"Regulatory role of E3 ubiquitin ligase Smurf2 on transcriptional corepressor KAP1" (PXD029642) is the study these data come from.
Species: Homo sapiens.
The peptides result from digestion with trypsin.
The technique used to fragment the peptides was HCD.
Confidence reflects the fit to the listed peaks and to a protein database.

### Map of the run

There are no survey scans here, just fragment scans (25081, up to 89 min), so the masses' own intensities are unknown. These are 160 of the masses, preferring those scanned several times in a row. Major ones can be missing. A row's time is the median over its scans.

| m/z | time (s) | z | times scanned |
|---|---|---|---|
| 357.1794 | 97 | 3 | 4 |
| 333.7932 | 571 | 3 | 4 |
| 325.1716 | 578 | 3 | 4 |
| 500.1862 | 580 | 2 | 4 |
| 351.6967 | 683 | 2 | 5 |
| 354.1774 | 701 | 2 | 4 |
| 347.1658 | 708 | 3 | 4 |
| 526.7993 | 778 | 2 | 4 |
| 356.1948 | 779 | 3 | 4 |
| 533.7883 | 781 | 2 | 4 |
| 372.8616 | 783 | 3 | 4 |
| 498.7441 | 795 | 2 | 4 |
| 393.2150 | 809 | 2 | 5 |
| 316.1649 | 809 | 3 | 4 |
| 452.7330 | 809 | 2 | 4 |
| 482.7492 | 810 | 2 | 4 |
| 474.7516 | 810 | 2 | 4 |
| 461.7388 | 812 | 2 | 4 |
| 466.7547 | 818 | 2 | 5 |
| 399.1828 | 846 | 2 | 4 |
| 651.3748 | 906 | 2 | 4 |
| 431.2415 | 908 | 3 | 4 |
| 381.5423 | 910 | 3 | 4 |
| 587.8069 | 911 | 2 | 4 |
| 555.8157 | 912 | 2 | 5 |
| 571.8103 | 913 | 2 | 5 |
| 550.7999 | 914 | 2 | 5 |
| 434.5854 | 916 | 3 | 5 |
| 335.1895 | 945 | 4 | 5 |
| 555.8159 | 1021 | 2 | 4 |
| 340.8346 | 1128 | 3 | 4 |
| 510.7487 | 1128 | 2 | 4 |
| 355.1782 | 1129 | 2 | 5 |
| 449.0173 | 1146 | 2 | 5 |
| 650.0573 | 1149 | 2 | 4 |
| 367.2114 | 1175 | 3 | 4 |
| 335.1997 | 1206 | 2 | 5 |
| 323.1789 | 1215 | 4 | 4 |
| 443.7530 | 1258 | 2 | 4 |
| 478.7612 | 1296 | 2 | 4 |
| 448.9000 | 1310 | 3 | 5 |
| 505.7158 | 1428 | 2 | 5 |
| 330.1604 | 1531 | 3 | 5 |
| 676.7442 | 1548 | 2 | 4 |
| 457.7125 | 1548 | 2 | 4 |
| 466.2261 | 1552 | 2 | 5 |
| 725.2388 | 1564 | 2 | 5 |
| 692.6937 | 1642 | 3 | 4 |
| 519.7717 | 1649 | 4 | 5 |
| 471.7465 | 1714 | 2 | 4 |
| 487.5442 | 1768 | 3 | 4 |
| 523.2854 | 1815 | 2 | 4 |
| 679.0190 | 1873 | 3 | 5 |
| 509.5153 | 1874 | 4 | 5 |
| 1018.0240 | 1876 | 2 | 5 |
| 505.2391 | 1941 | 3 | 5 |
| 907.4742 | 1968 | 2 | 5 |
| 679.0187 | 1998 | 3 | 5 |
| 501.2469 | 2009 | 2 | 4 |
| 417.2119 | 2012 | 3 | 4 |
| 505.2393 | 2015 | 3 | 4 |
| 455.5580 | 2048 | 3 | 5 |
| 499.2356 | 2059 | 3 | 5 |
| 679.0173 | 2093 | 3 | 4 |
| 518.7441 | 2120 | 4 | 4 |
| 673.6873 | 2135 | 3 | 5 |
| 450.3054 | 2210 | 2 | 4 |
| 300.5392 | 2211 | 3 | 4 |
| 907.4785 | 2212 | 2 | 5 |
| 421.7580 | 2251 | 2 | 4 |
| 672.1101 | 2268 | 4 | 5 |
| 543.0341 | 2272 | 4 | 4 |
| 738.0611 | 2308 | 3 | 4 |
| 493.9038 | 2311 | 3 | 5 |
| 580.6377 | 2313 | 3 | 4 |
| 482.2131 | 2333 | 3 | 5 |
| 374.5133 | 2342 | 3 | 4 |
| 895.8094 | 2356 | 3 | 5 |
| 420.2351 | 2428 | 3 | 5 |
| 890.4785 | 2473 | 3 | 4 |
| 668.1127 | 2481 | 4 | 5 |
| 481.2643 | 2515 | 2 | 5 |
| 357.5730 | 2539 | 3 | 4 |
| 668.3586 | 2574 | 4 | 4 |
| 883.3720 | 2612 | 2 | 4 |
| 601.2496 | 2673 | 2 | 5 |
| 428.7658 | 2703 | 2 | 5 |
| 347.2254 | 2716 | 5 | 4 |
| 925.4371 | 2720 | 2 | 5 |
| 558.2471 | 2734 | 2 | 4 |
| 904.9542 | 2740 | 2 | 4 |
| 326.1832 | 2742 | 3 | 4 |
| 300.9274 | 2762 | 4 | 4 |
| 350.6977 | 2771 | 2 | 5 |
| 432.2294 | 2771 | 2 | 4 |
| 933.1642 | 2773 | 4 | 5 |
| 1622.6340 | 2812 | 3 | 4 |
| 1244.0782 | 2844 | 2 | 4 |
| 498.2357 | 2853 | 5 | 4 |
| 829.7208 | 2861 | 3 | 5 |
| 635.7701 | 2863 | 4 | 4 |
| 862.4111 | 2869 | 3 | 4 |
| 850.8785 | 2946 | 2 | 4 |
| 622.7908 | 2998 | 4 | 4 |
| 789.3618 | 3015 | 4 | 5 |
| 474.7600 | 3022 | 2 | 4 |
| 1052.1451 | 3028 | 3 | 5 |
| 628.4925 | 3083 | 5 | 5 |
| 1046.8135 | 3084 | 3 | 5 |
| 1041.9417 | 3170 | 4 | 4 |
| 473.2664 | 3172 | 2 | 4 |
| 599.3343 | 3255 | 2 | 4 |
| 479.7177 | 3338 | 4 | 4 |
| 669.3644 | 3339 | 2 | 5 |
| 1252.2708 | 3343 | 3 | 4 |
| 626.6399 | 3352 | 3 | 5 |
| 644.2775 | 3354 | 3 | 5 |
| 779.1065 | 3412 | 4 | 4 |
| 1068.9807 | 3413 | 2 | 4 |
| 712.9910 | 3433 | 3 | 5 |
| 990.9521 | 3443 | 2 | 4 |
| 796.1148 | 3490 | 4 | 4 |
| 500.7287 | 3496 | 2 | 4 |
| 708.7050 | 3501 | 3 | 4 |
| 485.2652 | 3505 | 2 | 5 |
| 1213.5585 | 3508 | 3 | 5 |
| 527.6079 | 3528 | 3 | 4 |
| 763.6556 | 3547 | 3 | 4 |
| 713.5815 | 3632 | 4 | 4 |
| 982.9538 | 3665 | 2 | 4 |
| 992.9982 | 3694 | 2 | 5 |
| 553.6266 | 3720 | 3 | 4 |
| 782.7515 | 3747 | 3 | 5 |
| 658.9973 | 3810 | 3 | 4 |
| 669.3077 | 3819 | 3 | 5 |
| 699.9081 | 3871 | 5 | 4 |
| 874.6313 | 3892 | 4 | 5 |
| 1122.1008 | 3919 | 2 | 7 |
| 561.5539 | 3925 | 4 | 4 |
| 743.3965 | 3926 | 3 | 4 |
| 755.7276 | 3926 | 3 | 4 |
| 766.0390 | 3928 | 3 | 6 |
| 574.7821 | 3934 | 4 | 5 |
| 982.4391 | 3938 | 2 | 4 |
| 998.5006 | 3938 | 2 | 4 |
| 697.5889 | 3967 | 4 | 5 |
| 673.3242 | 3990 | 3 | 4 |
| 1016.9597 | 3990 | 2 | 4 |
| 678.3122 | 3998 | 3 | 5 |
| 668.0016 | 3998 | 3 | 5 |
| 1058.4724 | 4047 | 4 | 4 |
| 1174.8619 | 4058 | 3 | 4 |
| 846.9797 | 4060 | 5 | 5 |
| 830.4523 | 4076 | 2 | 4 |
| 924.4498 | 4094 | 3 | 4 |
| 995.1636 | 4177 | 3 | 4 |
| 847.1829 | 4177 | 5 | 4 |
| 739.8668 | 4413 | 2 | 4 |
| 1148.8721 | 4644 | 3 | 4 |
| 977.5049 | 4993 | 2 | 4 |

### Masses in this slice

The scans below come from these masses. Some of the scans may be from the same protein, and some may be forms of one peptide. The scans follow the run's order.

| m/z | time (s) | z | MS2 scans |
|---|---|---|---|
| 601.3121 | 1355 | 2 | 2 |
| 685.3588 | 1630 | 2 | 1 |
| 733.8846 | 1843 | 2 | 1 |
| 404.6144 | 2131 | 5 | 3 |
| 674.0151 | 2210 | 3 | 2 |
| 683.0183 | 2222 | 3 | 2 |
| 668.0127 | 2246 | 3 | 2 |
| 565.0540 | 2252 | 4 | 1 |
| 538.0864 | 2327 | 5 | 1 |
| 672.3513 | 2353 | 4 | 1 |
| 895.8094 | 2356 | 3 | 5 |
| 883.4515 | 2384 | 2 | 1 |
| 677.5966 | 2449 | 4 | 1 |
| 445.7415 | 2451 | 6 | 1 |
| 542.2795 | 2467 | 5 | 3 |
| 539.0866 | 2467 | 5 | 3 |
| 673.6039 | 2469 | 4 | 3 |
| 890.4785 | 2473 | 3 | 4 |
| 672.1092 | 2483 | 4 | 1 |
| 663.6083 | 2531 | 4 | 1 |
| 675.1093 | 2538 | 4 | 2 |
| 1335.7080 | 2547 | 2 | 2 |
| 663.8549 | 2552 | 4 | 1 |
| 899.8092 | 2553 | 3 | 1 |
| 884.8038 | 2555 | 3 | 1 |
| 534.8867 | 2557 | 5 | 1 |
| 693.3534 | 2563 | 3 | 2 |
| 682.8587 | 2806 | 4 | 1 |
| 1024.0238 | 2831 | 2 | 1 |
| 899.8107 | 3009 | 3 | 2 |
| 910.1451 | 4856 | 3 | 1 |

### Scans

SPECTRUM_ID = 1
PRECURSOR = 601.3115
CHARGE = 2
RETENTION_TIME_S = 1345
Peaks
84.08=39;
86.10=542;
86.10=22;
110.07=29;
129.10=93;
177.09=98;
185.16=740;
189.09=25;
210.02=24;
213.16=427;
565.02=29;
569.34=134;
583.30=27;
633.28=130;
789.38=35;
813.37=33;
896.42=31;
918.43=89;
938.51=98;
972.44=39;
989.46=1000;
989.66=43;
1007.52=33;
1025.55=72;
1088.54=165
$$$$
Peak annotations: y2 = 177.09; y7 = 633.28; y8 = 789.38; y9 = 918.43; y10 = 989.46; y11 = 1088.54; b2 = 213.16; b5 = 569.34; b9 = 938.51; b10 = 1025.55; y10-NH3 = 972.44; b10-H2O = 1007.52; a2 = 185.16; ST internal = 189.09; imm(L/I) = 86.10
Peptide call: IVAERPGTNSTG
Probability correct: 99%
Source protein: Transcription intermediary factor 1-beta (TRIM28, Q13263)

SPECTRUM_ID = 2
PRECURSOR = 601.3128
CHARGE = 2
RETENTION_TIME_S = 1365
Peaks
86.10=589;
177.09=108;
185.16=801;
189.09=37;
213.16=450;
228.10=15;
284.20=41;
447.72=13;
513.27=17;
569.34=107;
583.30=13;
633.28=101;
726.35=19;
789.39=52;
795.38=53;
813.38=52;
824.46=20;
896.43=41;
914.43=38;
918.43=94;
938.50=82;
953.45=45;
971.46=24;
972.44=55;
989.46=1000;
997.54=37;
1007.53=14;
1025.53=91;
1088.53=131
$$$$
The same precursor as scan 1 and at about the same time. The peaks in common include that scan's b9, b10, y2, y7, y8, y9, y10 and y11.
Peak annotations: y2 = 177.09; y7 = 633.28; y8 = 789.39; y9 = 918.43; y10 = 989.46; y11 = 1088.53; b2 = 213.16; b3 = 284.20; b5 = 569.34; b8 = 824.46; b9 = 938.50; b10 = 1025.53; b10^2+ = 513.27; y10-H2O = 971.46; y10-NH3 = 972.44; b10-H2O = 1007.53; a2 = 185.16; a10 = 997.54; ST internal = 189.09; imm(L/I) = 86.10
Peptide call: IVAERPGTNSTG
Probability correct: 99%
Source protein: Transcription intermediary factor 1-beta (TRIM28, Q13263)

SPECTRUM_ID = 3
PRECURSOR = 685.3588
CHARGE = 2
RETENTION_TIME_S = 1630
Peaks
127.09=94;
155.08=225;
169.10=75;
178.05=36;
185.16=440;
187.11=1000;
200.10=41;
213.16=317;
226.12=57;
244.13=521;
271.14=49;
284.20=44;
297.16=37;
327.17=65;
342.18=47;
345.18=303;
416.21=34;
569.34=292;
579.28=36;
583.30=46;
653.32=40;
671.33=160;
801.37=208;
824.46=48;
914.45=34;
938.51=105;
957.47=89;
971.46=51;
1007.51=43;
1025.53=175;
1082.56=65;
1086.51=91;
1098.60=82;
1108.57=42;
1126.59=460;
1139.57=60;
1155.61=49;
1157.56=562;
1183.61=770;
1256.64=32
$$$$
Relative to scan 2, this peptide measures about 168.09 Da heavier. The peaks in common include that scan's b2, b3, b5, b8, b9 and b10. Moved by the same mass: that scan's y2 to 345.18 (y4 here), y7 to 801.37 (y9 here), y8 to 957.47 (y10 here), y9 to 1086.51 (y11 here), y10 to 1157.56 (y12 here).
Peak annotations: y2 = 187.11; y3 = 244.13; y4 = 345.18; y9 = 801.37; y10 = 957.47; y11 = 1086.51; y12 = 1157.56; y12^2+ = 579.28; b2 = 213.16; b3 = 284.20; b5 = 569.34; b8 = 824.46; b9 = 938.51; b10 = 1025.53; b11 = 1126.59; b12 = 1183.61; y2-H2O = 169.10; y3-H2O = 226.12; y4-H2O = 327.17; b11-H2O = 1108.57; b12-H2O^2+ = 583.30; a2 = 185.16; a12 = 1155.61; PG-CO internal = 127.09; PG internal = 155.08
Peptide call: IVAERPGTNSTGPA
Probability correct: 99%
Source protein: Transcription intermediary factor 1-beta (TRIM28, Q13263)

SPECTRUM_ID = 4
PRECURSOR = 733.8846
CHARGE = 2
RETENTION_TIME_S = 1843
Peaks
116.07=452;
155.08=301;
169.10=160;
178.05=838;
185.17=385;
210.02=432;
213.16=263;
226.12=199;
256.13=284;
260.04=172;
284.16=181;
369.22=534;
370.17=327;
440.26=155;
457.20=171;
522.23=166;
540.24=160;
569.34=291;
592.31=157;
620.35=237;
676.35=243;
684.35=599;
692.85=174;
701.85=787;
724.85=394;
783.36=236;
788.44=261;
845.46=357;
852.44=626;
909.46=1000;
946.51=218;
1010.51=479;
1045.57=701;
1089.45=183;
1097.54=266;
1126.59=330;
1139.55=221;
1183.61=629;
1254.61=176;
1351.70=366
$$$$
Compared with scan 3, the neutral mass is about 97.05 Da heavier. Shared peaks include that scan's b2, b5, b11 and b12. Shifted by that mass: that scan's y2 to 284.16 (y3 here), y12 to 1254.61 (y13 here).
Peak annotations: y1 = 116.07; y3 = 284.16; y13 = 1254.61; b2 = 213.16; b5 = 569.34; b11 = 1126.59; b12 = 1183.61; b12^2+ = 592.31; b14 = 1351.70; b14^2+ = 676.35; y2-H2O = 169.10; y9-H2O = 783.36; a2 = 185.17; GPA internal = 226.12; PGT internal = 256.13; PGTN internal = 370.17; PGTNS internal = 457.20
Peptide call: IVAERPGTNSTGPAP
Probability correct: 75%
Source protein: Transcription intermediary factor 1-beta (TRIM28, Q13263), if the peptide is right

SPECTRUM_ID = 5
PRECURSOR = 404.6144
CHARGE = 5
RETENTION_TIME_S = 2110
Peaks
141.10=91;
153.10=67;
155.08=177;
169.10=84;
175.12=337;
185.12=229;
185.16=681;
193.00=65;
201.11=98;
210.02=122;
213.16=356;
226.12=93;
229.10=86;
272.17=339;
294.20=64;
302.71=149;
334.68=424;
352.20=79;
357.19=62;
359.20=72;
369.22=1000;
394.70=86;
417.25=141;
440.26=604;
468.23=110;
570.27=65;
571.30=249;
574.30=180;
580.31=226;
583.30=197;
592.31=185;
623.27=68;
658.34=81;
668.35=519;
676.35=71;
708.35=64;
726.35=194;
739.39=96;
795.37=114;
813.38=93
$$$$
Peak annotations: y1 = 175.12; y2 = 272.17; y3 = 369.22; y3^2+ = 185.12; y4 = 440.26; y5 = 571.30; y6 = 668.35; y6^2+ = 334.68; y7 = 739.39; b2 = 213.16; b12^2+ = 592.31; b14^2+ = 676.35; y3-NH3 = 352.20; b12-H2O^2+ = 583.30; a2 = 185.16; PA-CO internal = 141.10; PG internal = 155.08; PA internal = 169.10; PM-CO internal = 201.11; GPA internal = 226.12; PM internal = 229.10; AER internal = 357.19; PAPMA internal = 468.23
Peptide call: IVAERPGTNSTGPAPMAPPR
Probability correct: 90%
Source protein: Transcription intermediary factor 1-beta (TRIM28, Q13263)

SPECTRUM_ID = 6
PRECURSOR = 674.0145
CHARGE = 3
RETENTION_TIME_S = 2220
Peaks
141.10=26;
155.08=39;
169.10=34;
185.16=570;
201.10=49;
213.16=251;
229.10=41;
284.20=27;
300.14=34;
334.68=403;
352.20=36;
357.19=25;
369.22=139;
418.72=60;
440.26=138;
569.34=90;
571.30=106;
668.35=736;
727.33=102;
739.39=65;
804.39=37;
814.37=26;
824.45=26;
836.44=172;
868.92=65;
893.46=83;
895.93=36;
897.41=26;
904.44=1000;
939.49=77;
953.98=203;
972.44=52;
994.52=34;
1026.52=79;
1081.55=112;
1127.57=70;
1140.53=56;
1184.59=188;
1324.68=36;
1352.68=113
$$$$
Relative to scan 5, the neutral mass is about 0.99 Da heavier. Recurring here: scan 5's b2, y3, y4, y5, y6, y6^2+ and y7.
Peak annotations: y3 = 369.22; y4 = 440.26; y5 = 571.30; y6 = 668.35; y6^2+ = 334.68; y7 = 739.39; y8 = 836.44; y8^2+ = 418.72; y9 = 893.46; y10 = 994.52; y11 = 1081.55; y17^2+ = 868.92; y18^2+ = 904.44; y19^2+ = 953.98; b2 = 213.16; b3 = 284.20; b5 = 569.34; b9 = 939.49; b10 = 1026.52; b11 = 1127.57; b12 = 1184.59; b14 = 1352.68; y3-NH3 = 352.20; y18-NH3^2+ = 895.93; a2 = 185.16; a14 = 1324.68; PA-CO internal = 141.10; PG internal = 155.08; PA internal = 169.10; PM-CO internal = 201.10; PM internal = 229.10; APM internal = 300.14; AER internal = 357.19
Peptide call: IVAERPGTN[Deamidated]STGPAPMAPPR
Probability correct: 98%
Source protein: Transcription intermediary factor 1-beta (TRIM28, Q13263)

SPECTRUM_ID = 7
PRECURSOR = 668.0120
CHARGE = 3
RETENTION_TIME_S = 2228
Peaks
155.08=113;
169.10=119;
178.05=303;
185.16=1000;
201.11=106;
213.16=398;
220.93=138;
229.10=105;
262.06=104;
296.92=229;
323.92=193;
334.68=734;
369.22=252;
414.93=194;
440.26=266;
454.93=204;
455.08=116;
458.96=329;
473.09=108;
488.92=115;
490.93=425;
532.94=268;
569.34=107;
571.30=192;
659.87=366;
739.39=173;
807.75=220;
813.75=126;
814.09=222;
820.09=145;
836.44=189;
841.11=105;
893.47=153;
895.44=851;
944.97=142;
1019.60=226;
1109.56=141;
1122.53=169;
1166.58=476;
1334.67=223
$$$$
Relative to scan 5, the neutral mass is about 17.02 Da lighter. Shared peaks include that scan's b2, y3, y4, y5, y6^2+ and y7.
Peak annotations: y3 = 369.22; y4 = 440.26; y5 = 571.30; y6^2+ = 334.68; y7 = 739.39; y8 = 836.44; y9 = 893.47; y18^2+ = 895.44; y19^2+ = 944.97; b2 = 213.16; b5 = 569.34; b11 = 1109.56; b12 = 1166.58; b14 = 1334.67; a2 = 185.16; PG internal = 155.08; PA internal = 169.10; PM-CO internal = 201.11; PM internal = 229.10
Peptide call: IVAERPGTN[Ammonia-loss]STGPAPMAPPR
Probability correct: 65%
Source protein: Transcription intermediary factor 1-beta (TRIM28, Q13263), if the peptide is right

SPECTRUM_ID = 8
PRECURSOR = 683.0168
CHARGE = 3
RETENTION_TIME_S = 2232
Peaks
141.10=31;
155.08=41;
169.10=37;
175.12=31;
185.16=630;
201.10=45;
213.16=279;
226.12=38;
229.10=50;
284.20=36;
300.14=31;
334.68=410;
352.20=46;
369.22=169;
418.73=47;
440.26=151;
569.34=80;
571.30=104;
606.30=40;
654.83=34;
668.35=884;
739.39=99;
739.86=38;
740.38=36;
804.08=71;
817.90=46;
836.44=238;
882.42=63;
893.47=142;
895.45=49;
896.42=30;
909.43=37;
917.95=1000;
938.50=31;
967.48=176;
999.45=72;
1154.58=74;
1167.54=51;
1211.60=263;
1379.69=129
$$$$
Peak annotations: y1 = 175.12; y3 = 369.22; y4 = 440.26; y5 = 571.30; y6 = 668.35; y6^2+ = 334.68; y7 = 739.39; y8 = 836.44; y8^2+ = 418.73; y9 = 893.47; y15^2+ = 739.86; y16^2+ = 817.90; y17^2+ = 882.42; y18^2+ = 917.95; y19^2+ = 967.48; b2 = 213.16; b3 = 284.20; b5 = 569.34; b9 = 938.50; b11 = 1154.58; b12 = 1211.60; b12^2+ = 606.30; b13^2+ = 654.83; b14 = 1379.69; y3-NH3 = 352.20; y18-NH3^2+ = 909.43; a2 = 185.16; PA-CO internal = 141.10; PG internal = 155.08; PA internal = 169.10; PM-CO internal = 201.10; GPA internal = 226.12; PM internal = 229.10; APM internal = 300.14
Peptide call: IVAERPGTNS[Formyl]TGPAPMAPPR
Probability correct: 45%
Lower-ranked matches: IVAERPGTNST[Formyl]GPAPMAPPR (40%)
Same sequence; the site is what is uncertain.
Source protein: Transcription intermediary factor 1-beta (TRIM28, Q13263)

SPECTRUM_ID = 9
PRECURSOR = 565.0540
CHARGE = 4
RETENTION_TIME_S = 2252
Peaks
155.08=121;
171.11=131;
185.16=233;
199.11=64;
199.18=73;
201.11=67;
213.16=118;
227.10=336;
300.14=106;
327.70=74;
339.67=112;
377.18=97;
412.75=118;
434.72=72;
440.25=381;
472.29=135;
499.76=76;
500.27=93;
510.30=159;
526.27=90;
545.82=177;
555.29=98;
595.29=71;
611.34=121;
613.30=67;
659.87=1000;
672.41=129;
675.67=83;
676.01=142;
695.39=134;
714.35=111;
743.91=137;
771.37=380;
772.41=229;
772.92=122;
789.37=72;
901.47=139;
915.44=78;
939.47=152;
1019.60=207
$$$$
Peak annotations: y10 = 1019.60; y10^2+ = 510.30; y11^2+ = 545.82; y12^2+ = 611.34; y13^2+ = 659.87; y13^3+ = 440.25; y14^2+ = 695.39; y15^2+ = 743.91; b5 = 526.27; b6 = 613.30; b7 = 714.35; b8 = 771.37; b9^2+ = 434.72; b10 = 939.47; b6-H2O = 595.29; b8-H2O^2+ = 377.18; PG internal = 155.08; APM internal = 300.14
Peptide call: RPGTNSTGPAPMAPPRAPGPLSK
Probability correct: 90%
Source protein: Transcription intermediary factor 1-beta (TRIM28, Q13263)

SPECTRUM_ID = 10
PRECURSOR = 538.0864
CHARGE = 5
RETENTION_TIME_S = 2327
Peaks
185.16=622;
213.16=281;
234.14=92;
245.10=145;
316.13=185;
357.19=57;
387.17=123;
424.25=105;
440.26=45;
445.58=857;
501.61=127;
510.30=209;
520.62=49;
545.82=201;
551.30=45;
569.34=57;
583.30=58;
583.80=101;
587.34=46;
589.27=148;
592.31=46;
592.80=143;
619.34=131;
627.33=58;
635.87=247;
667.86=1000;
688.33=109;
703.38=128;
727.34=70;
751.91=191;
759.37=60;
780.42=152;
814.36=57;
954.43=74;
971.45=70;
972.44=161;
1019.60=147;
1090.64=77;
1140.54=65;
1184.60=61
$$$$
Compared with scan 6, the neutral mass is about 666.37 Da heavier. Recurring here: that scan's b2, b5 and b12. Moved by the same mass, divided by the ion's charge: that scan's y6^2+ to 667.86 (y13^2+ here), y8^2+ to 751.91 (y15^2+ here).
Peak annotations: y2 = 234.14; y10 = 1019.60; y10^2+ = 510.30; y11 = 1090.64; y11^2+ = 545.82; y12^2+ = 619.34; y13^2+ = 667.86; y13^3+ = 445.58; y14^2+ = 703.38; y15^2+ = 751.91; y15^3+ = 501.61; y16^2+ = 780.42; y16^3+ = 520.62; y18^3+ = 583.30; b2 = 213.16; b5 = 569.34; b12 = 1184.60; b12^2+ = 592.80; y12-CH4SO^2+ = 587.34; y13-CH4SO^2+ = 635.87; b12-H2O^2+ = 583.80; a2 = 185.16; PM[Oxidation] internal = 245.10; APM[Oxidation] internal = 316.13; AER internal = 357.19; APM[Oxidation]A internal = 387.17
Peptide call: IVAERPGTN[Deamidated]STGPAPM[Oxidation]APPRAPGPLSK
Probability correct: 70%
Lower-ranked matches: IVAERPGTNSTGPAPM[Oxidation]APPRAPGPLSK isolated at M+1 (10%)
Deamidation and a 13C precursor both add about 1 Da.
Source protein: Transcription intermediary factor 1-beta (TRIM28, Q13263), if the peptide is right

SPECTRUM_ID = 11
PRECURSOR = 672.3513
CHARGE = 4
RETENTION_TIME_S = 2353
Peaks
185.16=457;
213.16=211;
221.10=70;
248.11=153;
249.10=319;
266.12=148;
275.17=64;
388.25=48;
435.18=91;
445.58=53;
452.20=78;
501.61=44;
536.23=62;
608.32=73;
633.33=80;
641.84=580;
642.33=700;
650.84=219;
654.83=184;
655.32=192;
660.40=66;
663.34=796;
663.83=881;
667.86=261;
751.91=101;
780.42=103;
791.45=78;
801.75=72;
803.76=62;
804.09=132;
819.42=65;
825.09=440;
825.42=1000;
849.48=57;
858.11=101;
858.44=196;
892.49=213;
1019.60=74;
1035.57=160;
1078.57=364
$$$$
Peak annotations: y10 = 1019.60; y13^2+ = 667.86; y13^3+ = 445.58; y15^2+ = 751.91; y15^3+ = 501.61; y16^2+ = 780.42; y24^3+ = 801.75; y25^3+ = 825.42; y26^3+ = 858.44; b2 = 213.16; a2 = 185.16
Peptide call: IVAERPGTN[Deamidated]STGPAPM[Oxidation]APPRAPGPLSK
Probability correct: 25%
Lower-ranked matches: IVAER[Deamidated]PGTNSTGPAPM[Oxidation]APPRAPGPLSK (5%)
Same sequence; the site is what is uncertain.
Source protein: Transcription intermediary factor 1-beta (TRIM28, Q13263), if the peptide is right

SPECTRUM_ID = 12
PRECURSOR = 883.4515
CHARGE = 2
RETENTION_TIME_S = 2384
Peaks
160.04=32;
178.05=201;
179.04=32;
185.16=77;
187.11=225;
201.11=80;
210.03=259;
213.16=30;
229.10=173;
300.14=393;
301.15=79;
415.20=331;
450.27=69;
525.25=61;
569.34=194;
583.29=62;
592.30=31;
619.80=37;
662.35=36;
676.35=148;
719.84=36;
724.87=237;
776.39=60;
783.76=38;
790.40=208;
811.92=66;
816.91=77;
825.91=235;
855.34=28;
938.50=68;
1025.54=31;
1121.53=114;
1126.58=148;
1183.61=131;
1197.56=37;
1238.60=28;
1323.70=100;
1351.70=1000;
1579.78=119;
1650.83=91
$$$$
Compared with scan 5, this peptide measures about 253.15 Da lighter. Shared peaks include that scan's b2, b12^2+ and b14^2+. Moved by the same mass: scan 5's y4 to 187.11 (y2 here), y6 to 415.20 (y4 here).
Peak annotations: y2 = 187.11; y4 = 415.20; y6 = 583.29; y13 = 1197.56; b2 = 213.16; b5 = 569.34; b9 = 938.50; b10 = 1025.54; b11 = 1126.58; b12 = 1183.61; b12^2+ = 592.30; b14 = 1351.70; b14^2+ = 676.35; b15^2+ = 724.87; b16 = 1579.78; b16^2+ = 790.40; b17 = 1650.83; b17^2+ = 825.91; y3-H2O = 300.14; b17-H2O^2+ = 816.91; a2 = 185.16; a14 = 1323.70; PM-CO internal = 201.11; PM internal = 229.10
Peptide call: IVAERPGTNSTGPAPMAP
Probability correct: 99%
Source protein: Transcription intermediary factor 1-beta (TRIM28, Q13263)

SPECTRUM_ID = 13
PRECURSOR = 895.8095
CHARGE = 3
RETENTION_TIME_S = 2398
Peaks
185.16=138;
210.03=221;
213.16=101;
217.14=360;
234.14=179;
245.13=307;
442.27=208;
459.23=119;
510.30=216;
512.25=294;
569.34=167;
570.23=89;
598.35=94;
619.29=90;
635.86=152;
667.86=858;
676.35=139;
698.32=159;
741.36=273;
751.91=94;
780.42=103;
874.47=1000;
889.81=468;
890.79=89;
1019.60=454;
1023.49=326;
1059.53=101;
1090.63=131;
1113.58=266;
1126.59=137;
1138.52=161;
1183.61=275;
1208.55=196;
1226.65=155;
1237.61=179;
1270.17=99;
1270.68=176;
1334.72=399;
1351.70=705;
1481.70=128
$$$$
Against scan 5, the neutral mass is about 666.37 Da heavier. Shared peaks include that scan's b2 and b14^2+. Shifted by that mass, divided by the ion's charge: scan 5's y6 to 1334.72 (y13 here), y6^2+ to 667.86 (y13^2+ here).
Peak annotations: y2 = 234.14; y6 = 598.35; y10 = 1019.60; y10^2+ = 510.30; y11 = 1090.63; y13 = 1334.72; y13^2+ = 667.86; y15^2+ = 751.91; y16^2+ = 780.42; b2 = 213.16; b5 = 569.34; b11 = 1126.59; b12 = 1183.61; b14 = 1351.70; b14^2+ = 676.35; b25^2+ = 1226.65; b26^2+ = 1270.17; y13-CH4SO^2+ = 635.86; a2 = 185.16; precursor-CH4SO^3+ = 874.47; precursor-H2O^3+ = 889.81; b26^2+ isotope = 1270.68
Peptide call: IVAERPGTNSTGPAPM[Oxidation]APPRAPGPLSK
Probability correct: 90%
Source protein: Transcription intermediary factor 1-beta (TRIM28, Q13263)

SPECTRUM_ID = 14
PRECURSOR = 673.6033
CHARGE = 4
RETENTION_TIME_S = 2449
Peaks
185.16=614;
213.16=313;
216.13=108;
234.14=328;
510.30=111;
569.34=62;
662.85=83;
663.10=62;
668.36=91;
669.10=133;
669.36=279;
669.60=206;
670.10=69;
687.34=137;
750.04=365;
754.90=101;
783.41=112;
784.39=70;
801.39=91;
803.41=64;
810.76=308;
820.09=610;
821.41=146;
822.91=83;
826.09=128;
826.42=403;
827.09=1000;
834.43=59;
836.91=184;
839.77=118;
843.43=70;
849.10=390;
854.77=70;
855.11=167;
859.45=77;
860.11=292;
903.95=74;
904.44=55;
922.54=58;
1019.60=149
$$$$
Peak annotations: no ion series assigned
Peptide call: no confident match

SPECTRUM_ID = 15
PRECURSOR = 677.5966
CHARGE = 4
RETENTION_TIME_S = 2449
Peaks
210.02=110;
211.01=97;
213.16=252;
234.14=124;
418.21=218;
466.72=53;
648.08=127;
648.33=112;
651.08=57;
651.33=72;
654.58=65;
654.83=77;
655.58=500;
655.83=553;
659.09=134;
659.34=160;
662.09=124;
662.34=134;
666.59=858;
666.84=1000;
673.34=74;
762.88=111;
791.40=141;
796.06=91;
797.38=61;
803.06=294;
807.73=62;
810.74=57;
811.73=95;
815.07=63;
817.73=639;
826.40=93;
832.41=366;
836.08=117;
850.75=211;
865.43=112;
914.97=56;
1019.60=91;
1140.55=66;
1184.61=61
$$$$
Peak annotations: no ion series assigned
Peptide call: no peptide assigned

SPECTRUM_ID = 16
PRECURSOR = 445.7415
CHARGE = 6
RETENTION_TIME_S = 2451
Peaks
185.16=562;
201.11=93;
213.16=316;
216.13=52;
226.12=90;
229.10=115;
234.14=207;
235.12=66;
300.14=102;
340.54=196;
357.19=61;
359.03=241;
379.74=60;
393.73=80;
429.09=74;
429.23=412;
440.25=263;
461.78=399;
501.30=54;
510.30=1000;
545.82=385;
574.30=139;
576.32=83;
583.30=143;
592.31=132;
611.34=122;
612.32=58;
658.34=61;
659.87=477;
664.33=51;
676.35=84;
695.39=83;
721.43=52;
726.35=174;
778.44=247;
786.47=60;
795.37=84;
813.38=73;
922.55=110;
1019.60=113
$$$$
Compared with scan 13, the neutral mass is about 16.00 Da lighter. The peaks in common include scan 13's b2, b14^2+, y2, y10 and y10^2+. Moved by the same mass, divided by the ion's charge: that scan's y13^2+ to 659.87.
Peak annotations: y2 = 234.14; y5 = 501.30; y9 = 922.55; y9^2+ = 461.78; y10 = 1019.60; y10^2+ = 510.30; y10^3+ = 340.54; y11^2+ = 545.82; y12^2+ = 611.34; y13^2+ = 659.87; y13^3+ = 440.25; y14^2+ = 695.39; b2 = 213.16; b12^2+ = 592.31; b14^2+ = 676.35; y2-H2O = 216.13; b12-H2O^2+ = 583.30; a2 = 185.16; PM-CO internal = 201.11; GPA internal = 226.12; PM internal = 229.10; APM internal = 300.14; AER internal = 357.19; PPRAPG internal = 576.32
Peptide call: IVAERPGTNSTGPAPMAPPRAPGPLSK
Probability correct: 90%
Source protein: Transcription intermediary factor 1-beta (TRIM28, Q13263)

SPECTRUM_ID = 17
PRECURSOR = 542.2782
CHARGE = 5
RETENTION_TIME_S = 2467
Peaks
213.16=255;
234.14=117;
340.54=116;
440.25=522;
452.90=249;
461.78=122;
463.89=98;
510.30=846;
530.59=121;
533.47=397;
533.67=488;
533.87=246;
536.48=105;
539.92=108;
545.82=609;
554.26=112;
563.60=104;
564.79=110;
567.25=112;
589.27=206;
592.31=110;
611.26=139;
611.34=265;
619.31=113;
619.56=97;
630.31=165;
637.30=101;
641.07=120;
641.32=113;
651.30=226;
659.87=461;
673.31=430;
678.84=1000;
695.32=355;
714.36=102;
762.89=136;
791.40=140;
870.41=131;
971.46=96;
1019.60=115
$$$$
Peak annotations: no ion series assigned
Peptide call: no peptide assigned

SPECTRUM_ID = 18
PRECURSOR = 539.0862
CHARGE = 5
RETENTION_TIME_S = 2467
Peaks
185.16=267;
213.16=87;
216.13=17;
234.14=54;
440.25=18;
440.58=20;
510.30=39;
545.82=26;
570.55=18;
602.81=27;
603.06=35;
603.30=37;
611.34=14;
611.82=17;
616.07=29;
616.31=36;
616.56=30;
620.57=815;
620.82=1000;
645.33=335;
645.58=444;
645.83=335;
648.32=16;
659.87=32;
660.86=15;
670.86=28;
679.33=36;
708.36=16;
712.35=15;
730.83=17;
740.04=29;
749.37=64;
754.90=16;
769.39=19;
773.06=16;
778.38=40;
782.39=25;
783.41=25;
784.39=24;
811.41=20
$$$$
Peak annotations: no ion series assigned
Peptide call: none found

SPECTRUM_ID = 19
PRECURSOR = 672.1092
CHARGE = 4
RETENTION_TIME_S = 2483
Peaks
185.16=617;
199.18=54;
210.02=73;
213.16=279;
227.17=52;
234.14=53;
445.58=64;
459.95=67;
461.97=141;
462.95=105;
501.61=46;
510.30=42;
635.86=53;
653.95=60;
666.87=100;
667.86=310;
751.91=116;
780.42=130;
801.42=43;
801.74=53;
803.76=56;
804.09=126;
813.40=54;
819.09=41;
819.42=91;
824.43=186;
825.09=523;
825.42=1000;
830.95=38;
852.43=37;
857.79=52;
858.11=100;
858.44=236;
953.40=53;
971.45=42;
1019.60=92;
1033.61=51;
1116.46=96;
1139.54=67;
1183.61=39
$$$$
The same neutral mass as scan 13, at another charge. The peaks in common include that scan's b2, b12, y2, y10, y10^2+, y13^2+, y15^2+ and y16^2+.
Peak annotations: y2 = 234.14; y10 = 1019.60; y10^2+ = 510.30; y13^2+ = 667.86; y13^3+ = 445.58; y15^2+ = 751.91; y15^3+ = 501.61; y16^2+ = 780.42; y17^2+ = 830.95; y24^3+ = 801.42; y25^3+ = 825.09; y26^3+ = 858.11; b2 = 213.16; b12 = 1183.61; y13-CH4SO^2+ = 635.86; a2 = 185.16; y25^3+ isotope = 825.42; y26^3+ isotope = 858.44
Peptide call: IVAERPGTNSTGPAPM[Oxidation]APPRAPGPLSK
Probability correct: 90%
Source protein: Transcription intermediary factor 1-beta (TRIM28, Q13263)

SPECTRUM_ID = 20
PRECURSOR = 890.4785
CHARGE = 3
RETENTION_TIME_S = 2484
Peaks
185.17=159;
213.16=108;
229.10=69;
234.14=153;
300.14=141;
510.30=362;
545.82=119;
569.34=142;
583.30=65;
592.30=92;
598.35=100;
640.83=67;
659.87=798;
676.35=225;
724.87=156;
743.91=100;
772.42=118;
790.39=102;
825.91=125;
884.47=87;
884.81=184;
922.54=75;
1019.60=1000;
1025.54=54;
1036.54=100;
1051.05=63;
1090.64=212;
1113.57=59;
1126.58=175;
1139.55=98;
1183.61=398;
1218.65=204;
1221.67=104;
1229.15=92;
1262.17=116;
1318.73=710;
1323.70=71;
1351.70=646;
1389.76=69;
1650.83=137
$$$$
Same neutral mass as scan 16, in a different charge state. The peaks in common include that scan's b12^2+, b14^2+, y2, y9, y10, y10^2+, y11^2+ and y13^2+.
Peak annotations: y2 = 234.14; y6 = 598.35; y9 = 922.54; y10 = 1019.60; y10^2+ = 510.30; y11 = 1090.64; y11^2+ = 545.82; y12 = 1221.67; y13 = 1318.73; y13^2+ = 659.87; y14 = 1389.76; y15^2+ = 743.91; y16^2+ = 772.42; y22^2+ = 1051.05; y25^2+ = 1229.15; b2 = 213.16; b5 = 569.34; b10 = 1025.54; b11 = 1126.58; b12 = 1183.61; b12^2+ = 592.30; b13^2+ = 640.83; b14 = 1351.70; b14^2+ = 676.35; b15^2+ = 724.87; b16^2+ = 790.39; b17 = 1650.83; b17^2+ = 825.91; b21^2+ = 1036.54; b23^2+ = 1113.57; b25^2+ = 1218.65; b26^2+ = 1262.17; b12-H2O^2+ = 583.30; a2 = 185.17; a14 = 1323.70; precursor-H2O^3+ = 884.47; precursor-NH3^3+ = 884.81; APM internal = 300.14
Peptide call: IVAERPGTNSTGPAPMAPPRAPGPLSK
Probability correct: 99%
Source protein: Transcription intermediary factor 1-beta (TRIM28, Q13263)

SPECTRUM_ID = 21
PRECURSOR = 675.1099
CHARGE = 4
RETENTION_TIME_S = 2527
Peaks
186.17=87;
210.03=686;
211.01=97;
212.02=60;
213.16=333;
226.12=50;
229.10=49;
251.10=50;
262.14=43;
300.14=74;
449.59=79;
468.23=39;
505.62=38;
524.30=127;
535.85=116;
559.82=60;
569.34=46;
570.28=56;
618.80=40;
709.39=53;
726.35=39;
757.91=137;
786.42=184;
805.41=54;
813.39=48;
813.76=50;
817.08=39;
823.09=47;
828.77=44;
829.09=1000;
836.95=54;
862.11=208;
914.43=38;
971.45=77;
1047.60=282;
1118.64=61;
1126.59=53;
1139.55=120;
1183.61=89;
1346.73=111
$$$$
Peak annotations: y2 = 262.14; y10 = 1047.60; y10^2+ = 524.30; y11 = 1118.64; y11^2+ = 559.82; y13 = 1346.73; y13^3+ = 449.59; y14^2+ = 709.39; y15^2+ = 757.91; y15^3+ = 505.62; y16^2+ = 786.42; y17^2+ = 836.95; y24^3+ = 805.41; y25^3+ = 829.09; y26^3+ = 862.11; b2 = 213.16; b5 = 569.34; b11 = 1126.59; b12 = 1183.61; GPA internal = 226.12; PM internal = 229.10; APM internal = 300.14; PAPMA internal = 468.23
Peptide call: IVAERPGTNSTGPAPMAPPRAPGPLS[Formyl]K
Probability correct: 40%
Source protein: Transcription intermediary factor 1-beta (TRIM28, Q13263), if the peptide is right

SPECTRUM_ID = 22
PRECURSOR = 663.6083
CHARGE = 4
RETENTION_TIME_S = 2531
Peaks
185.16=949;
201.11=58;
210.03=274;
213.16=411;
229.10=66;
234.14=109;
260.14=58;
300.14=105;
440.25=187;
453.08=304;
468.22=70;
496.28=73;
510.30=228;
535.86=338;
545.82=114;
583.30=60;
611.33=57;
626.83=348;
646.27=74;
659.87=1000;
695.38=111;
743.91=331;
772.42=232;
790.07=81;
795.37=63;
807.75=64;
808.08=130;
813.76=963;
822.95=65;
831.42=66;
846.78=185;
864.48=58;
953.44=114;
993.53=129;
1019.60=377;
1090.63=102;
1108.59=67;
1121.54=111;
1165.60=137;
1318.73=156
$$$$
Peak annotations: y2 = 234.14; y10 = 1019.60; y10^2+ = 510.30; y11 = 1090.63; y11^2+ = 545.82; y12^2+ = 611.33; y13 = 1318.73; y13^2+ = 659.87; y13^3+ = 440.25; y14^2+ = 695.38; y15^2+ = 743.91; y15^3+ = 496.28; y16^2+ = 772.42; y17^2+ = 822.95; y21^2+ = 993.53; y24^3+ = 790.07; y25^3+ = 813.76; y26^3+ = 846.78; b2 = 213.16; b12 = 1165.60; b12^2+ = 583.30; a2 = 185.16; PM-CO internal = 201.11; PM internal = 229.10; APM internal = 300.14; PAPMA internal = 468.22
Peptide call: IVAERPGT[Dehydrated]NSTGPAPMAPPRAPGPLSK
Probability correct: 30%
Lower-ranked matches: IVAE[Dehydrated]RPGTNSTGPAPMAPPRAPGPLSK (25%); IVAERPGTNS[Dehydrated]TGPAPMAPPRAPGPLSK (25%)
Same sequence; the site is what is uncertain.
Source protein: Transcription intermediary factor 1-beta (TRIM28, Q13263)

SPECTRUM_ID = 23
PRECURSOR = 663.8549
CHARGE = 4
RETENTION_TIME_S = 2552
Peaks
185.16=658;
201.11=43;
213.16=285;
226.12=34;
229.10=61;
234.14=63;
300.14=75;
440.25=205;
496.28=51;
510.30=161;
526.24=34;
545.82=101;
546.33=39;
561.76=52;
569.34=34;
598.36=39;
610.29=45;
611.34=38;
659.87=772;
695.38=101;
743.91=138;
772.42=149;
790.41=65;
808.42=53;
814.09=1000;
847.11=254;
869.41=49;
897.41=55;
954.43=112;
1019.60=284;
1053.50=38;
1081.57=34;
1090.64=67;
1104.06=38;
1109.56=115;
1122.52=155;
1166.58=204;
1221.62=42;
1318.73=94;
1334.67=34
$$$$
Against scan 16, the neutral mass is about 17.01 Da lighter. Recurring here: scan 16's y2, y10, y10^2+, y11^2+, y12^2+, y13^2+, y13^3+ and y14^2+.
Peak annotations: y2 = 234.14; y6 = 598.36; y10 = 1019.60; y10^2+ = 510.30; y11 = 1090.64; y11^2+ = 545.82; y12^2+ = 611.34; y13 = 1318.73; y13^2+ = 659.87; y13^3+ = 440.25; y14^2+ = 695.38; y15^2+ = 743.91; y15^3+ = 496.28; y16^2+ = 772.42; y24^3+ = 790.41; y25^3+ = 814.09; y26^3+ = 847.11; b2 = 213.16; b5 = 569.34; b11 = 1109.56; b12 = 1166.58; b14 = 1334.67; a2 = 185.16; a11 = 1081.57; PM-CO internal = 201.11; GPA internal = 226.12; PM internal = 229.10; APM internal = 300.14
Peptide call: IVAERPGTN[Ammonia-loss]STGPAPMAPPRAPGPLSK
Probability correct: 65%
Source protein: Transcription intermediary factor 1-beta (TRIM28, Q13263), if the peptide is right

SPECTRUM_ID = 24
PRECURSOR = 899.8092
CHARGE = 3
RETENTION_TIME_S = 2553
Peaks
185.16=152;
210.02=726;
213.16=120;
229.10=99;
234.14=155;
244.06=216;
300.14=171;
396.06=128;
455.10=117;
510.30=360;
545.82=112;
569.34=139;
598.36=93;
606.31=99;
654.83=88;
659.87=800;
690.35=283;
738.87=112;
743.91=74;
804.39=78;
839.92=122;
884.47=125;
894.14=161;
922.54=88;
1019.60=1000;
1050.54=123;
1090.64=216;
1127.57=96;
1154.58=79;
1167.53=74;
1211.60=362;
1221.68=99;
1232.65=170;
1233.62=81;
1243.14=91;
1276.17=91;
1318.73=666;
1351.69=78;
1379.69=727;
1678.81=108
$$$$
Peak annotations: y2 = 234.14; y6 = 598.36; y9 = 922.54; y10 = 1019.60; y10^2+ = 510.30; y11 = 1090.64; y11^2+ = 545.82; y12 = 1221.68; y13 = 1318.73; y13^2+ = 659.87; y15^2+ = 743.91; y25^2+ = 1243.14; b2 = 213.16; b5 = 569.34; b11 = 1154.58; b12 = 1211.60; b12^2+ = 606.31; b13^2+ = 654.83; b14 = 1379.69; b14^2+ = 690.35; b15^2+ = 738.87; b16^2+ = 804.39; b17 = 1678.81; b17^2+ = 839.92; b21^2+ = 1050.54; b23^2+ = 1127.57; b25^2+ = 1232.65; b26^2+ = 1276.17; a2 = 185.16; a14 = 1351.69; precursor-NH3^3+ = 894.14; PM internal = 229.10; APM internal = 300.14
Peptide call: IVAERPGTNS[Formyl]TGPAPMAPPRAPGPLSK
Probability correct: 30%
Lower-ranked matches: IVAERPGTNST[Formyl]GPAPMAPPRAPGPLSK (30%); IVAERPGT[Formyl]NSTGPAPMAPPRAPGPLSK (30%)
Same sequence; the site is what is uncertain.
Source protein: Transcription intermediary factor 1-beta (TRIM28, Q13263)

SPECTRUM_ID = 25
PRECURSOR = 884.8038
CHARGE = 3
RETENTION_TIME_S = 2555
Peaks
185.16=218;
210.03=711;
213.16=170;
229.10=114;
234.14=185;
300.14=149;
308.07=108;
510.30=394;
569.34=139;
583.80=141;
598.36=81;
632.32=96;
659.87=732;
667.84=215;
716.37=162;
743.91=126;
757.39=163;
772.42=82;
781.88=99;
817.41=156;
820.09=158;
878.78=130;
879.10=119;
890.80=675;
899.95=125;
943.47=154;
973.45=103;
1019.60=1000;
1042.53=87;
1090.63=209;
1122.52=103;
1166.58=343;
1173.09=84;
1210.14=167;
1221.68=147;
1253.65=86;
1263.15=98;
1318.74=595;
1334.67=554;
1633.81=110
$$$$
Peak annotations: y2 = 234.14; y6 = 598.36; y10 = 1019.60; y10^2+ = 510.30; y11 = 1090.63; y12 = 1221.68; y13 = 1318.74; y13^2+ = 659.87; y15^2+ = 743.91; y16^2+ = 772.42; y22^2+ = 1042.53; b2 = 213.16; b5 = 569.34; b12 = 1166.58; b12^2+ = 583.80; b13^2+ = 632.32; b14 = 1334.67; b14^2+ = 667.84; b15^2+ = 716.37; b16^2+ = 781.88; b17 = 1633.81; b17^2+ = 817.41; b25^2+ = 1210.14; b26^2+ = 1253.65; a2 = 185.16; precursor-H2O^3+ = 878.78; PM internal = 229.10; APM internal = 300.14
Peptide call: IVAERPGTN[Ammonia-loss]STGPAPMAPPRAPGPLSK
Probability correct: 35%
Source protein: Transcription intermediary factor 1-beta (TRIM28, Q13263), if the peptide is right

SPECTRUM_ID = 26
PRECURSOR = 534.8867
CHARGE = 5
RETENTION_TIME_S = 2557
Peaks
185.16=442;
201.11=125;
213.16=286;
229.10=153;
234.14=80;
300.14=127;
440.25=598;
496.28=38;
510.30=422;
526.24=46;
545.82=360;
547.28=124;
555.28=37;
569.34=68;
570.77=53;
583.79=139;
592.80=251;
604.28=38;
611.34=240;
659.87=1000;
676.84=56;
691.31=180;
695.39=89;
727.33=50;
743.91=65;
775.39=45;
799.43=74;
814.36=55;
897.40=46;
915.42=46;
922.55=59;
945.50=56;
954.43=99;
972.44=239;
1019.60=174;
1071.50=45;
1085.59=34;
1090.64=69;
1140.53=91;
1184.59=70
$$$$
Against scan 20, the neutral mass is about 0.98 Da heavier. Recurring here: scan 20's y2, y9, y10, y10^2+, y11, y11^2+, y13^2+ and y15^2+. Shifted by that mass, divided by the ion's charge: scan 20's b12 to 1184.59, b12^2+ to 592.80, b14^2+ to 676.84.
Peak annotations: y2 = 234.14; y9 = 922.55; y10 = 1019.60; y10^2+ = 510.30; y11 = 1090.64; y11^2+ = 545.82; y12^2+ = 611.34; y13^2+ = 659.87; y13^3+ = 440.25; y14^2+ = 695.39; y15^2+ = 743.91; y15^3+ = 496.28; b2 = 213.16; b5 = 569.34; b12 = 1184.59; b12^2+ = 592.80; b14^2+ = 676.84; b24^3+ = 775.39; b11-H2O^2+ = 555.28; b12-H2O^2+ = 583.79; a2 = 185.16; PM-CO internal = 201.11; PM internal = 229.10; APM internal = 300.14
Peptide call: IVAERPGTN[Deamidated]STGPAPMAPPRAPGPLSK
Probability correct: 80%
Source protein: Transcription intermediary factor 1-beta (TRIM28, Q13263), if the peptide is right

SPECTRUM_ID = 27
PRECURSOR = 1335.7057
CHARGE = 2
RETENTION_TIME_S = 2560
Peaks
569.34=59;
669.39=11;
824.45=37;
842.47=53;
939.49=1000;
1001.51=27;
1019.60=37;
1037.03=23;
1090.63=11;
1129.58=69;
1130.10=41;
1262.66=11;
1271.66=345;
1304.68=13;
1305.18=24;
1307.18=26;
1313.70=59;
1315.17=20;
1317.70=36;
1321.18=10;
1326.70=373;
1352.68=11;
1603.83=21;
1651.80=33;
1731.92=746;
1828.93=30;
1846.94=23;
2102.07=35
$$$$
Compared with scan 20, the neutral mass is about 0.98 Da heavier. The peaks in common include that scan's b5, y10 and y11. Shifted by that mass, divided by the ion's charge: that scan's b14 to 1352.68, b17 to 1651.80, b21^2+ to 1037.03, b26^2+ to 1262.66.
Peak annotations: y7 = 669.39; y10 = 1019.60; y11 = 1090.63; y18 = 1731.92; y19 = 1846.94; y22 = 2102.07; y23^2+ = 1129.58; b5 = 569.34; b8 = 824.45; b9 = 939.49; b14 = 1352.68; b17 = 1651.80; b20^2+ = 1001.51; b21^2+ = 1037.03; b26^2+ = 1262.66; precursor-H2O^2+ = 1326.70
Peptide call: IVAERPGTN[Deamidated]STGPAPMAPPRAPGPLSK
Probability correct: 90%
Source protein: Transcription intermediary factor 1-beta (TRIM28, Q13263)

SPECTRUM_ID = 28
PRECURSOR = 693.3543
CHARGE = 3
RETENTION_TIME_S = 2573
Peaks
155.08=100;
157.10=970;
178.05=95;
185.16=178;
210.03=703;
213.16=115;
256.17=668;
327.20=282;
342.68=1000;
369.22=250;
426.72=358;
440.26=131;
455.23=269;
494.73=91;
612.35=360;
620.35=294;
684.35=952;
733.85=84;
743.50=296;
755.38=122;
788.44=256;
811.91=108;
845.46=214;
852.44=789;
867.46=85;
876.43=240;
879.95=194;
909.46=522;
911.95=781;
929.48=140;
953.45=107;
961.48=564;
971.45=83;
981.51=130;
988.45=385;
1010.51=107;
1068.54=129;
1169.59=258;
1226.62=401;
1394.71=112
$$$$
Peak annotations: y3 = 369.22; y4 = 440.26; y6 = 684.35; y6^2+ = 342.68; y7 = 755.38; y8 = 852.44; y8^2+ = 426.72; y9 = 909.46; y9^2+ = 455.23; y10 = 1010.51; y15^2+ = 733.85; y16^2+ = 811.91; y17^2+ = 876.43; y18^2+ = 911.95; y19^2+ = 961.48; b1 = 157.10; b2 = 256.17; b3 = 327.20; b5 = 612.35; b8 = 867.46; b9 = 981.51; b10 = 1068.54; b11 = 1169.59; b12 = 1226.62; b14 = 1394.71; y6-CH4SO = 620.35; y8-CH4SO = 788.44; y9-CH4SO = 845.46; y18-CH4SO^2+ = 879.95; y19-CH4SO^2+ = 929.48; PG internal = 155.08
Peptide call: [Carbamyl]-IVAERPGTNSTGPAPM[Oxidation]APPR
Probability correct: 80%
Lower-ranked matches: [Carbamyl]-IVAERPGTNSTGPAP[Oxidation]MAPPR (5%)
Same sequence; the site is what is uncertain.
Source protein: Transcription intermediary factor 1-beta (TRIM28, Q13263)

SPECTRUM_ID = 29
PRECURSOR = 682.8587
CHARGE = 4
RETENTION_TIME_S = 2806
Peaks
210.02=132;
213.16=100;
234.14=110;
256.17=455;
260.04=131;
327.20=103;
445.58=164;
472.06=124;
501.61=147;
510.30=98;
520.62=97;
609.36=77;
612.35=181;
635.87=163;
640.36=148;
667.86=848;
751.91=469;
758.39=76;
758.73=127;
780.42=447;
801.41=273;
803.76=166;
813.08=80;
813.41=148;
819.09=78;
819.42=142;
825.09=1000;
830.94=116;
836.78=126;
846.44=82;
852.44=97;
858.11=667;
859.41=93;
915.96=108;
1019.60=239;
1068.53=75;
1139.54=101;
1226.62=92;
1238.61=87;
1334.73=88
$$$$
Peak annotations: y2 = 234.14; y10 = 1019.60; y10^2+ = 510.30; y13 = 1334.73; y13^2+ = 667.86; y13^3+ = 445.58; y15^2+ = 751.91; y15^3+ = 501.61; y16^2+ = 780.42; y16^3+ = 520.62; y17^2+ = 830.94; y23^3+ = 758.39; y24^3+ = 801.41; y25^3+ = 825.09; y26^3+ = 858.11; b2 = 256.17; b3 = 327.20; b5 = 612.35; b10 = 1068.53; b12 = 1226.62; y13-CH4SO^2+ = 635.87; y23^3+ isotope = 758.73
Peptide call: [Carbamyl]-IVAERPGTNSTGPAPM[Oxidation]APPRAPGPLSK
Probability correct: 30%
Source protein: Transcription intermediary factor 1-beta (TRIM28, Q13263), if the peptide is right

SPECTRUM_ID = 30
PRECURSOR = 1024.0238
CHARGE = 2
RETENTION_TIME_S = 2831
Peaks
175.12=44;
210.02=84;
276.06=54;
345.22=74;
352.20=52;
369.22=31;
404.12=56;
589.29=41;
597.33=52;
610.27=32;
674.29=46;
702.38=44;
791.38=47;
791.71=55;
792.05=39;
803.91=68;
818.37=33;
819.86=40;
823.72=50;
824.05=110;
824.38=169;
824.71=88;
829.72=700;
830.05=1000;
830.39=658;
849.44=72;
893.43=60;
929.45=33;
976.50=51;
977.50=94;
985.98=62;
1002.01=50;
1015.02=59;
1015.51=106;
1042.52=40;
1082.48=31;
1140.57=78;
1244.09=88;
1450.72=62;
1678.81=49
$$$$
Peak annotations: y1 = 175.12; y3 = 369.22; y15 = 1450.72; y16^2+ = 803.91; b5 = 597.33; b17 = 1678.81; y3-NH3 = 352.20; y10-H2O = 976.50; y12-H2O^2+ = 589.29; precursor-H2O^2+ = 1015.02; precursor-NH3^2+ = 1015.51
Peptide call: [Formyl]-IVAERPGTNSTGPAPMAPPR
Probability correct: 35%
Source protein: Transcription intermediary factor 1-beta (TRIM28, Q13263), if the peptide is right

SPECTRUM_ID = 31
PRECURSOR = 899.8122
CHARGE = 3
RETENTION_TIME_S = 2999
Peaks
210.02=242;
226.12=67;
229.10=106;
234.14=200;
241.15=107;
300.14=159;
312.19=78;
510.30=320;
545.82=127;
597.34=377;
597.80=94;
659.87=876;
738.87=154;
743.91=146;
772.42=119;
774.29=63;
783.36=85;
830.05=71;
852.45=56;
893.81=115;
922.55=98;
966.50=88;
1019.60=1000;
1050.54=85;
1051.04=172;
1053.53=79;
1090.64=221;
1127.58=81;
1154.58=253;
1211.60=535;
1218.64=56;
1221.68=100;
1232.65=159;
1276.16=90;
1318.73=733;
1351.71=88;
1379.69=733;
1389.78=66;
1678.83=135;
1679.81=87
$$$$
Compared with scan 20, this peptide measures about 28.00 Da heavier. The peaks in common include scan 20's y11^2+, y12, y13, y13^2+, y14, y15^2+, y16^2+ and y22^2+. Shifted by that mass: that scan's b5 to 597.34, b10 to 1053.53, b11 to 1154.58, b12 to 1211.60, b14 to 1379.69.
Peak annotations: y2 = 234.14; y9 = 922.55; y10 = 1019.60; y10^2+ = 510.30; y11 = 1090.64; y11^2+ = 545.82; y12 = 1221.68; y13 = 1318.73; y13^2+ = 659.87; y14 = 1389.78; y15^2+ = 743.91; y16^2+ = 772.42; y22^2+ = 1051.04; b2 = 241.15; b3 = 312.19; b5 = 597.34; b8 = 852.45; b9 = 966.50; b10 = 1053.53; b11 = 1154.58; b12 = 1211.60; b14 = 1379.69; b15^2+ = 738.87; b17 = 1678.83; b21^2+ = 1050.54; b23^2+ = 1127.58; b25^2+ = 1232.65; b26^2+ = 1276.16; b12-NH3^2+ = 597.80; precursor-H2O^3+ = 893.81; GPA internal = 226.12; PM internal = 229.10; APM internal = 300.14
Peptide call: [Formyl]-IVAERPGTNSTGPAPMAPPRAPGPLSK
Probability correct: 85%
Source protein: Transcription intermediary factor 1-beta (TRIM28, Q13263)

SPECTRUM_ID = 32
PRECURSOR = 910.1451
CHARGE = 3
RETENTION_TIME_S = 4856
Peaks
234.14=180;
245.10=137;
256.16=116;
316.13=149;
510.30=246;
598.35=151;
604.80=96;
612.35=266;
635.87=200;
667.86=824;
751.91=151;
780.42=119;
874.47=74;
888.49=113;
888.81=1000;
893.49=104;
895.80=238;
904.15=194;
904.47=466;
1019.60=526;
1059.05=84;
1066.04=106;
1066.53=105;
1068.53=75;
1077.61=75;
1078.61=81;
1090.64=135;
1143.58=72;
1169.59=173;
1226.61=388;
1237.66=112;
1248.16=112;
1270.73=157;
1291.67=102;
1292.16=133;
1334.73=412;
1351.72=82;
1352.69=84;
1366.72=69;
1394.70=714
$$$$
Relative to scan 19, this peptide measures about 43.01 Da heavier. The peaks in common include that scan's y2, y10, y10^2+, y13^2+, y15^2+ and y16^2+. Moved by the same mass: that scan's b2 to 256.16, b12 to 1226.61.
Peak annotations: y2 = 234.14; y6 = 598.35; y10 = 1019.60; y10^2+ = 510.30; y11 = 1090.64; y12 = 1237.66; y13 = 1334.73; y13^2+ = 667.86; y15^2+ = 751.91; y16^2+ = 780.42; y18^2+ = 874.47; y22^2+ = 1059.05; b2 = 256.16; b5 = 612.35; b10 = 1068.53; b11 = 1169.59; b12 = 1226.61; b14 = 1394.70; b21^2+ = 1066.04; b25^2+ = 1248.16; b26^2+ = 1291.67; y13-CH4SO = 1270.73; y13-CH4SO^2+ = 635.87; b12-H2O^2+ = 604.80; precursor-CH4SO^3+ = 888.81; precursor-H2O^3+ = 904.15; precursor-NH3^3+ = 904.47; PM[Oxidation] internal = 245.10; APM[Oxidation] internal = 316.13
Peptide call: [Carbamyl]-IVAERPGTNSTGPAPM[Oxidation]APPRAPGPLSK
Probability correct: 75%
Lower-ranked matches: [Carbamyl]-IVAERPGTNSTGPAP[Oxidation]MAPPRAPGPLSK (5%)
Same sequence; the site is what is uncertain.
Source protein: Transcription intermediary factor 1-beta (TRIM28, Q13263)

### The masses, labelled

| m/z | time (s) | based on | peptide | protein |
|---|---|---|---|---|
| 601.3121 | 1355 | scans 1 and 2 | IVAERPGTNSTG | TRIM28 |
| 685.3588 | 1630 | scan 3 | IVAERPGTNSTGPA | TRIM28 |
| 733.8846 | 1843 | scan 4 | IVAERPGTNSTGPAP (uncertain) | TRIM28, if the peptide is right |
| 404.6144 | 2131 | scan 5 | IVAERPGTNSTGPAPMAPPR | TRIM28 |
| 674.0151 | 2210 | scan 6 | IVAERPGTN[Deamidated]STGPAPMAPPR | TRIM28 |
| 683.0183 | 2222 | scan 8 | IVAERPGTNS[Formyl]TGPAPMAPPR (site uncertain) | TRIM28 |
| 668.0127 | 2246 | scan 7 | IVAERPGTN[Ammonia-loss]STGPAPMAPPR (uncertain) | TRIM28, if the peptide is right |
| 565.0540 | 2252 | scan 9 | RPGTNSTGPAPMAPPRAPGPLSK | TRIM28 |
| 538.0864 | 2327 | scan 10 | IVAERPGTN[Deamidated]STGPAPM[Oxidation]APPRAPGPLSK (uncertain) | TRIM28, if the peptide is right |
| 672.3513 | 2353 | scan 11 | IVAERPGTN[Deamidated]STGPAPM[Oxidation]APPRAPGPLSK (only a guess) | TRIM28, if the peptide is right |
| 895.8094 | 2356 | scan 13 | IVAERPGTNSTGPAPM[Oxidation]APPRAPGPLSK | TRIM28 |
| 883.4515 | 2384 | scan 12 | IVAERPGTNSTGPAPMAP | TRIM28 |
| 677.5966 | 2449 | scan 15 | unlabelled | - |
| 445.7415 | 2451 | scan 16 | IVAERPGTNSTGPAPMAPPRAPGPLSK | TRIM28 |
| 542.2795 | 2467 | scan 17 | unlabelled | - |
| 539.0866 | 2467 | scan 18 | unlabelled | - |
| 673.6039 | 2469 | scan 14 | unlabelled | - |
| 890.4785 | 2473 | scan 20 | IVAERPGTNSTGPAPMAPPRAPGPLSK | TRIM28 |
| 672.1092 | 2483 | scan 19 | IVAERPGTNSTGPAPM[Oxidation]APPRAPGPLSK | TRIM28 |
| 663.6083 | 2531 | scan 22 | IVAERPGT[Dehydrated]NSTGPAPMAPPRAPGPLSK (site uncertain) | TRIM28 |
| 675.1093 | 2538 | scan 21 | IVAERPGTNSTGPAPMAPPRAPGPLS[Formyl]K (only a guess) | TRIM28, if the peptide is right |
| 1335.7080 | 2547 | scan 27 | IVAERPGTN[Deamidated]STGPAPMAPPRAPGPLSK | TRIM28 |
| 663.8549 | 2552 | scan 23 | IVAERPGTN[Ammonia-loss]STGPAPMAPPRAPGPLSK (uncertain) | TRIM28, if the peptide is right |
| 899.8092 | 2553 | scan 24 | IVAERPGTNS[Formyl]TGPAPMAPPRAPGPLSK (site uncertain) | TRIM28 |
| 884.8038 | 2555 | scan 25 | IVAERPGTN[Ammonia-loss]STGPAPMAPPRAPGPLSK (only a guess) | TRIM28, if the peptide is right |
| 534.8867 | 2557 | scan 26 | IVAERPGTN[Deamidated]STGPAPMAPPRAPGPLSK (uncertain) | TRIM28, if the peptide is right |
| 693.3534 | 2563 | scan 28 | [Carbamyl]-IVAERPGTNSTGPAPM[Oxidation]APPR (site uncertain) | TRIM28 |
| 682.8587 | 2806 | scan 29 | [Carbamyl]-IVAERPGTNSTGPAPM[Oxidation]APPRAPGPLSK (only a guess) | TRIM28, if the peptide is right |
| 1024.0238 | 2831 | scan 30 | [Formyl]-IVAERPGTNSTGPAPMAPPR (only a guess) | TRIM28, if the peptide is right |
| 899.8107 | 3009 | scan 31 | [Formyl]-IVAERPGTNSTGPAPMAPPRAPGPLSK | TRIM28 |
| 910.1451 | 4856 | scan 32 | [Carbamyl]-IVAERPGTNSTGPAPM[Oxidation]APPRAPGPLSK (site uncertain) | TRIM28 |

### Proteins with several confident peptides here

- Scans 1, 2, 3, 5, 6, 8, 9, 12, 13, 16, 19, 20, 22, 24, 27, 28, 31 and 32: 6 peptides of Transcription intermediary factor 1-beta (TRIM28, Q13263). These scans cover residues 408-434 of its 835 residues. Scans 4, 7, 10, 11, 21, 23, 25, 26, 29 and 30 may belong here too.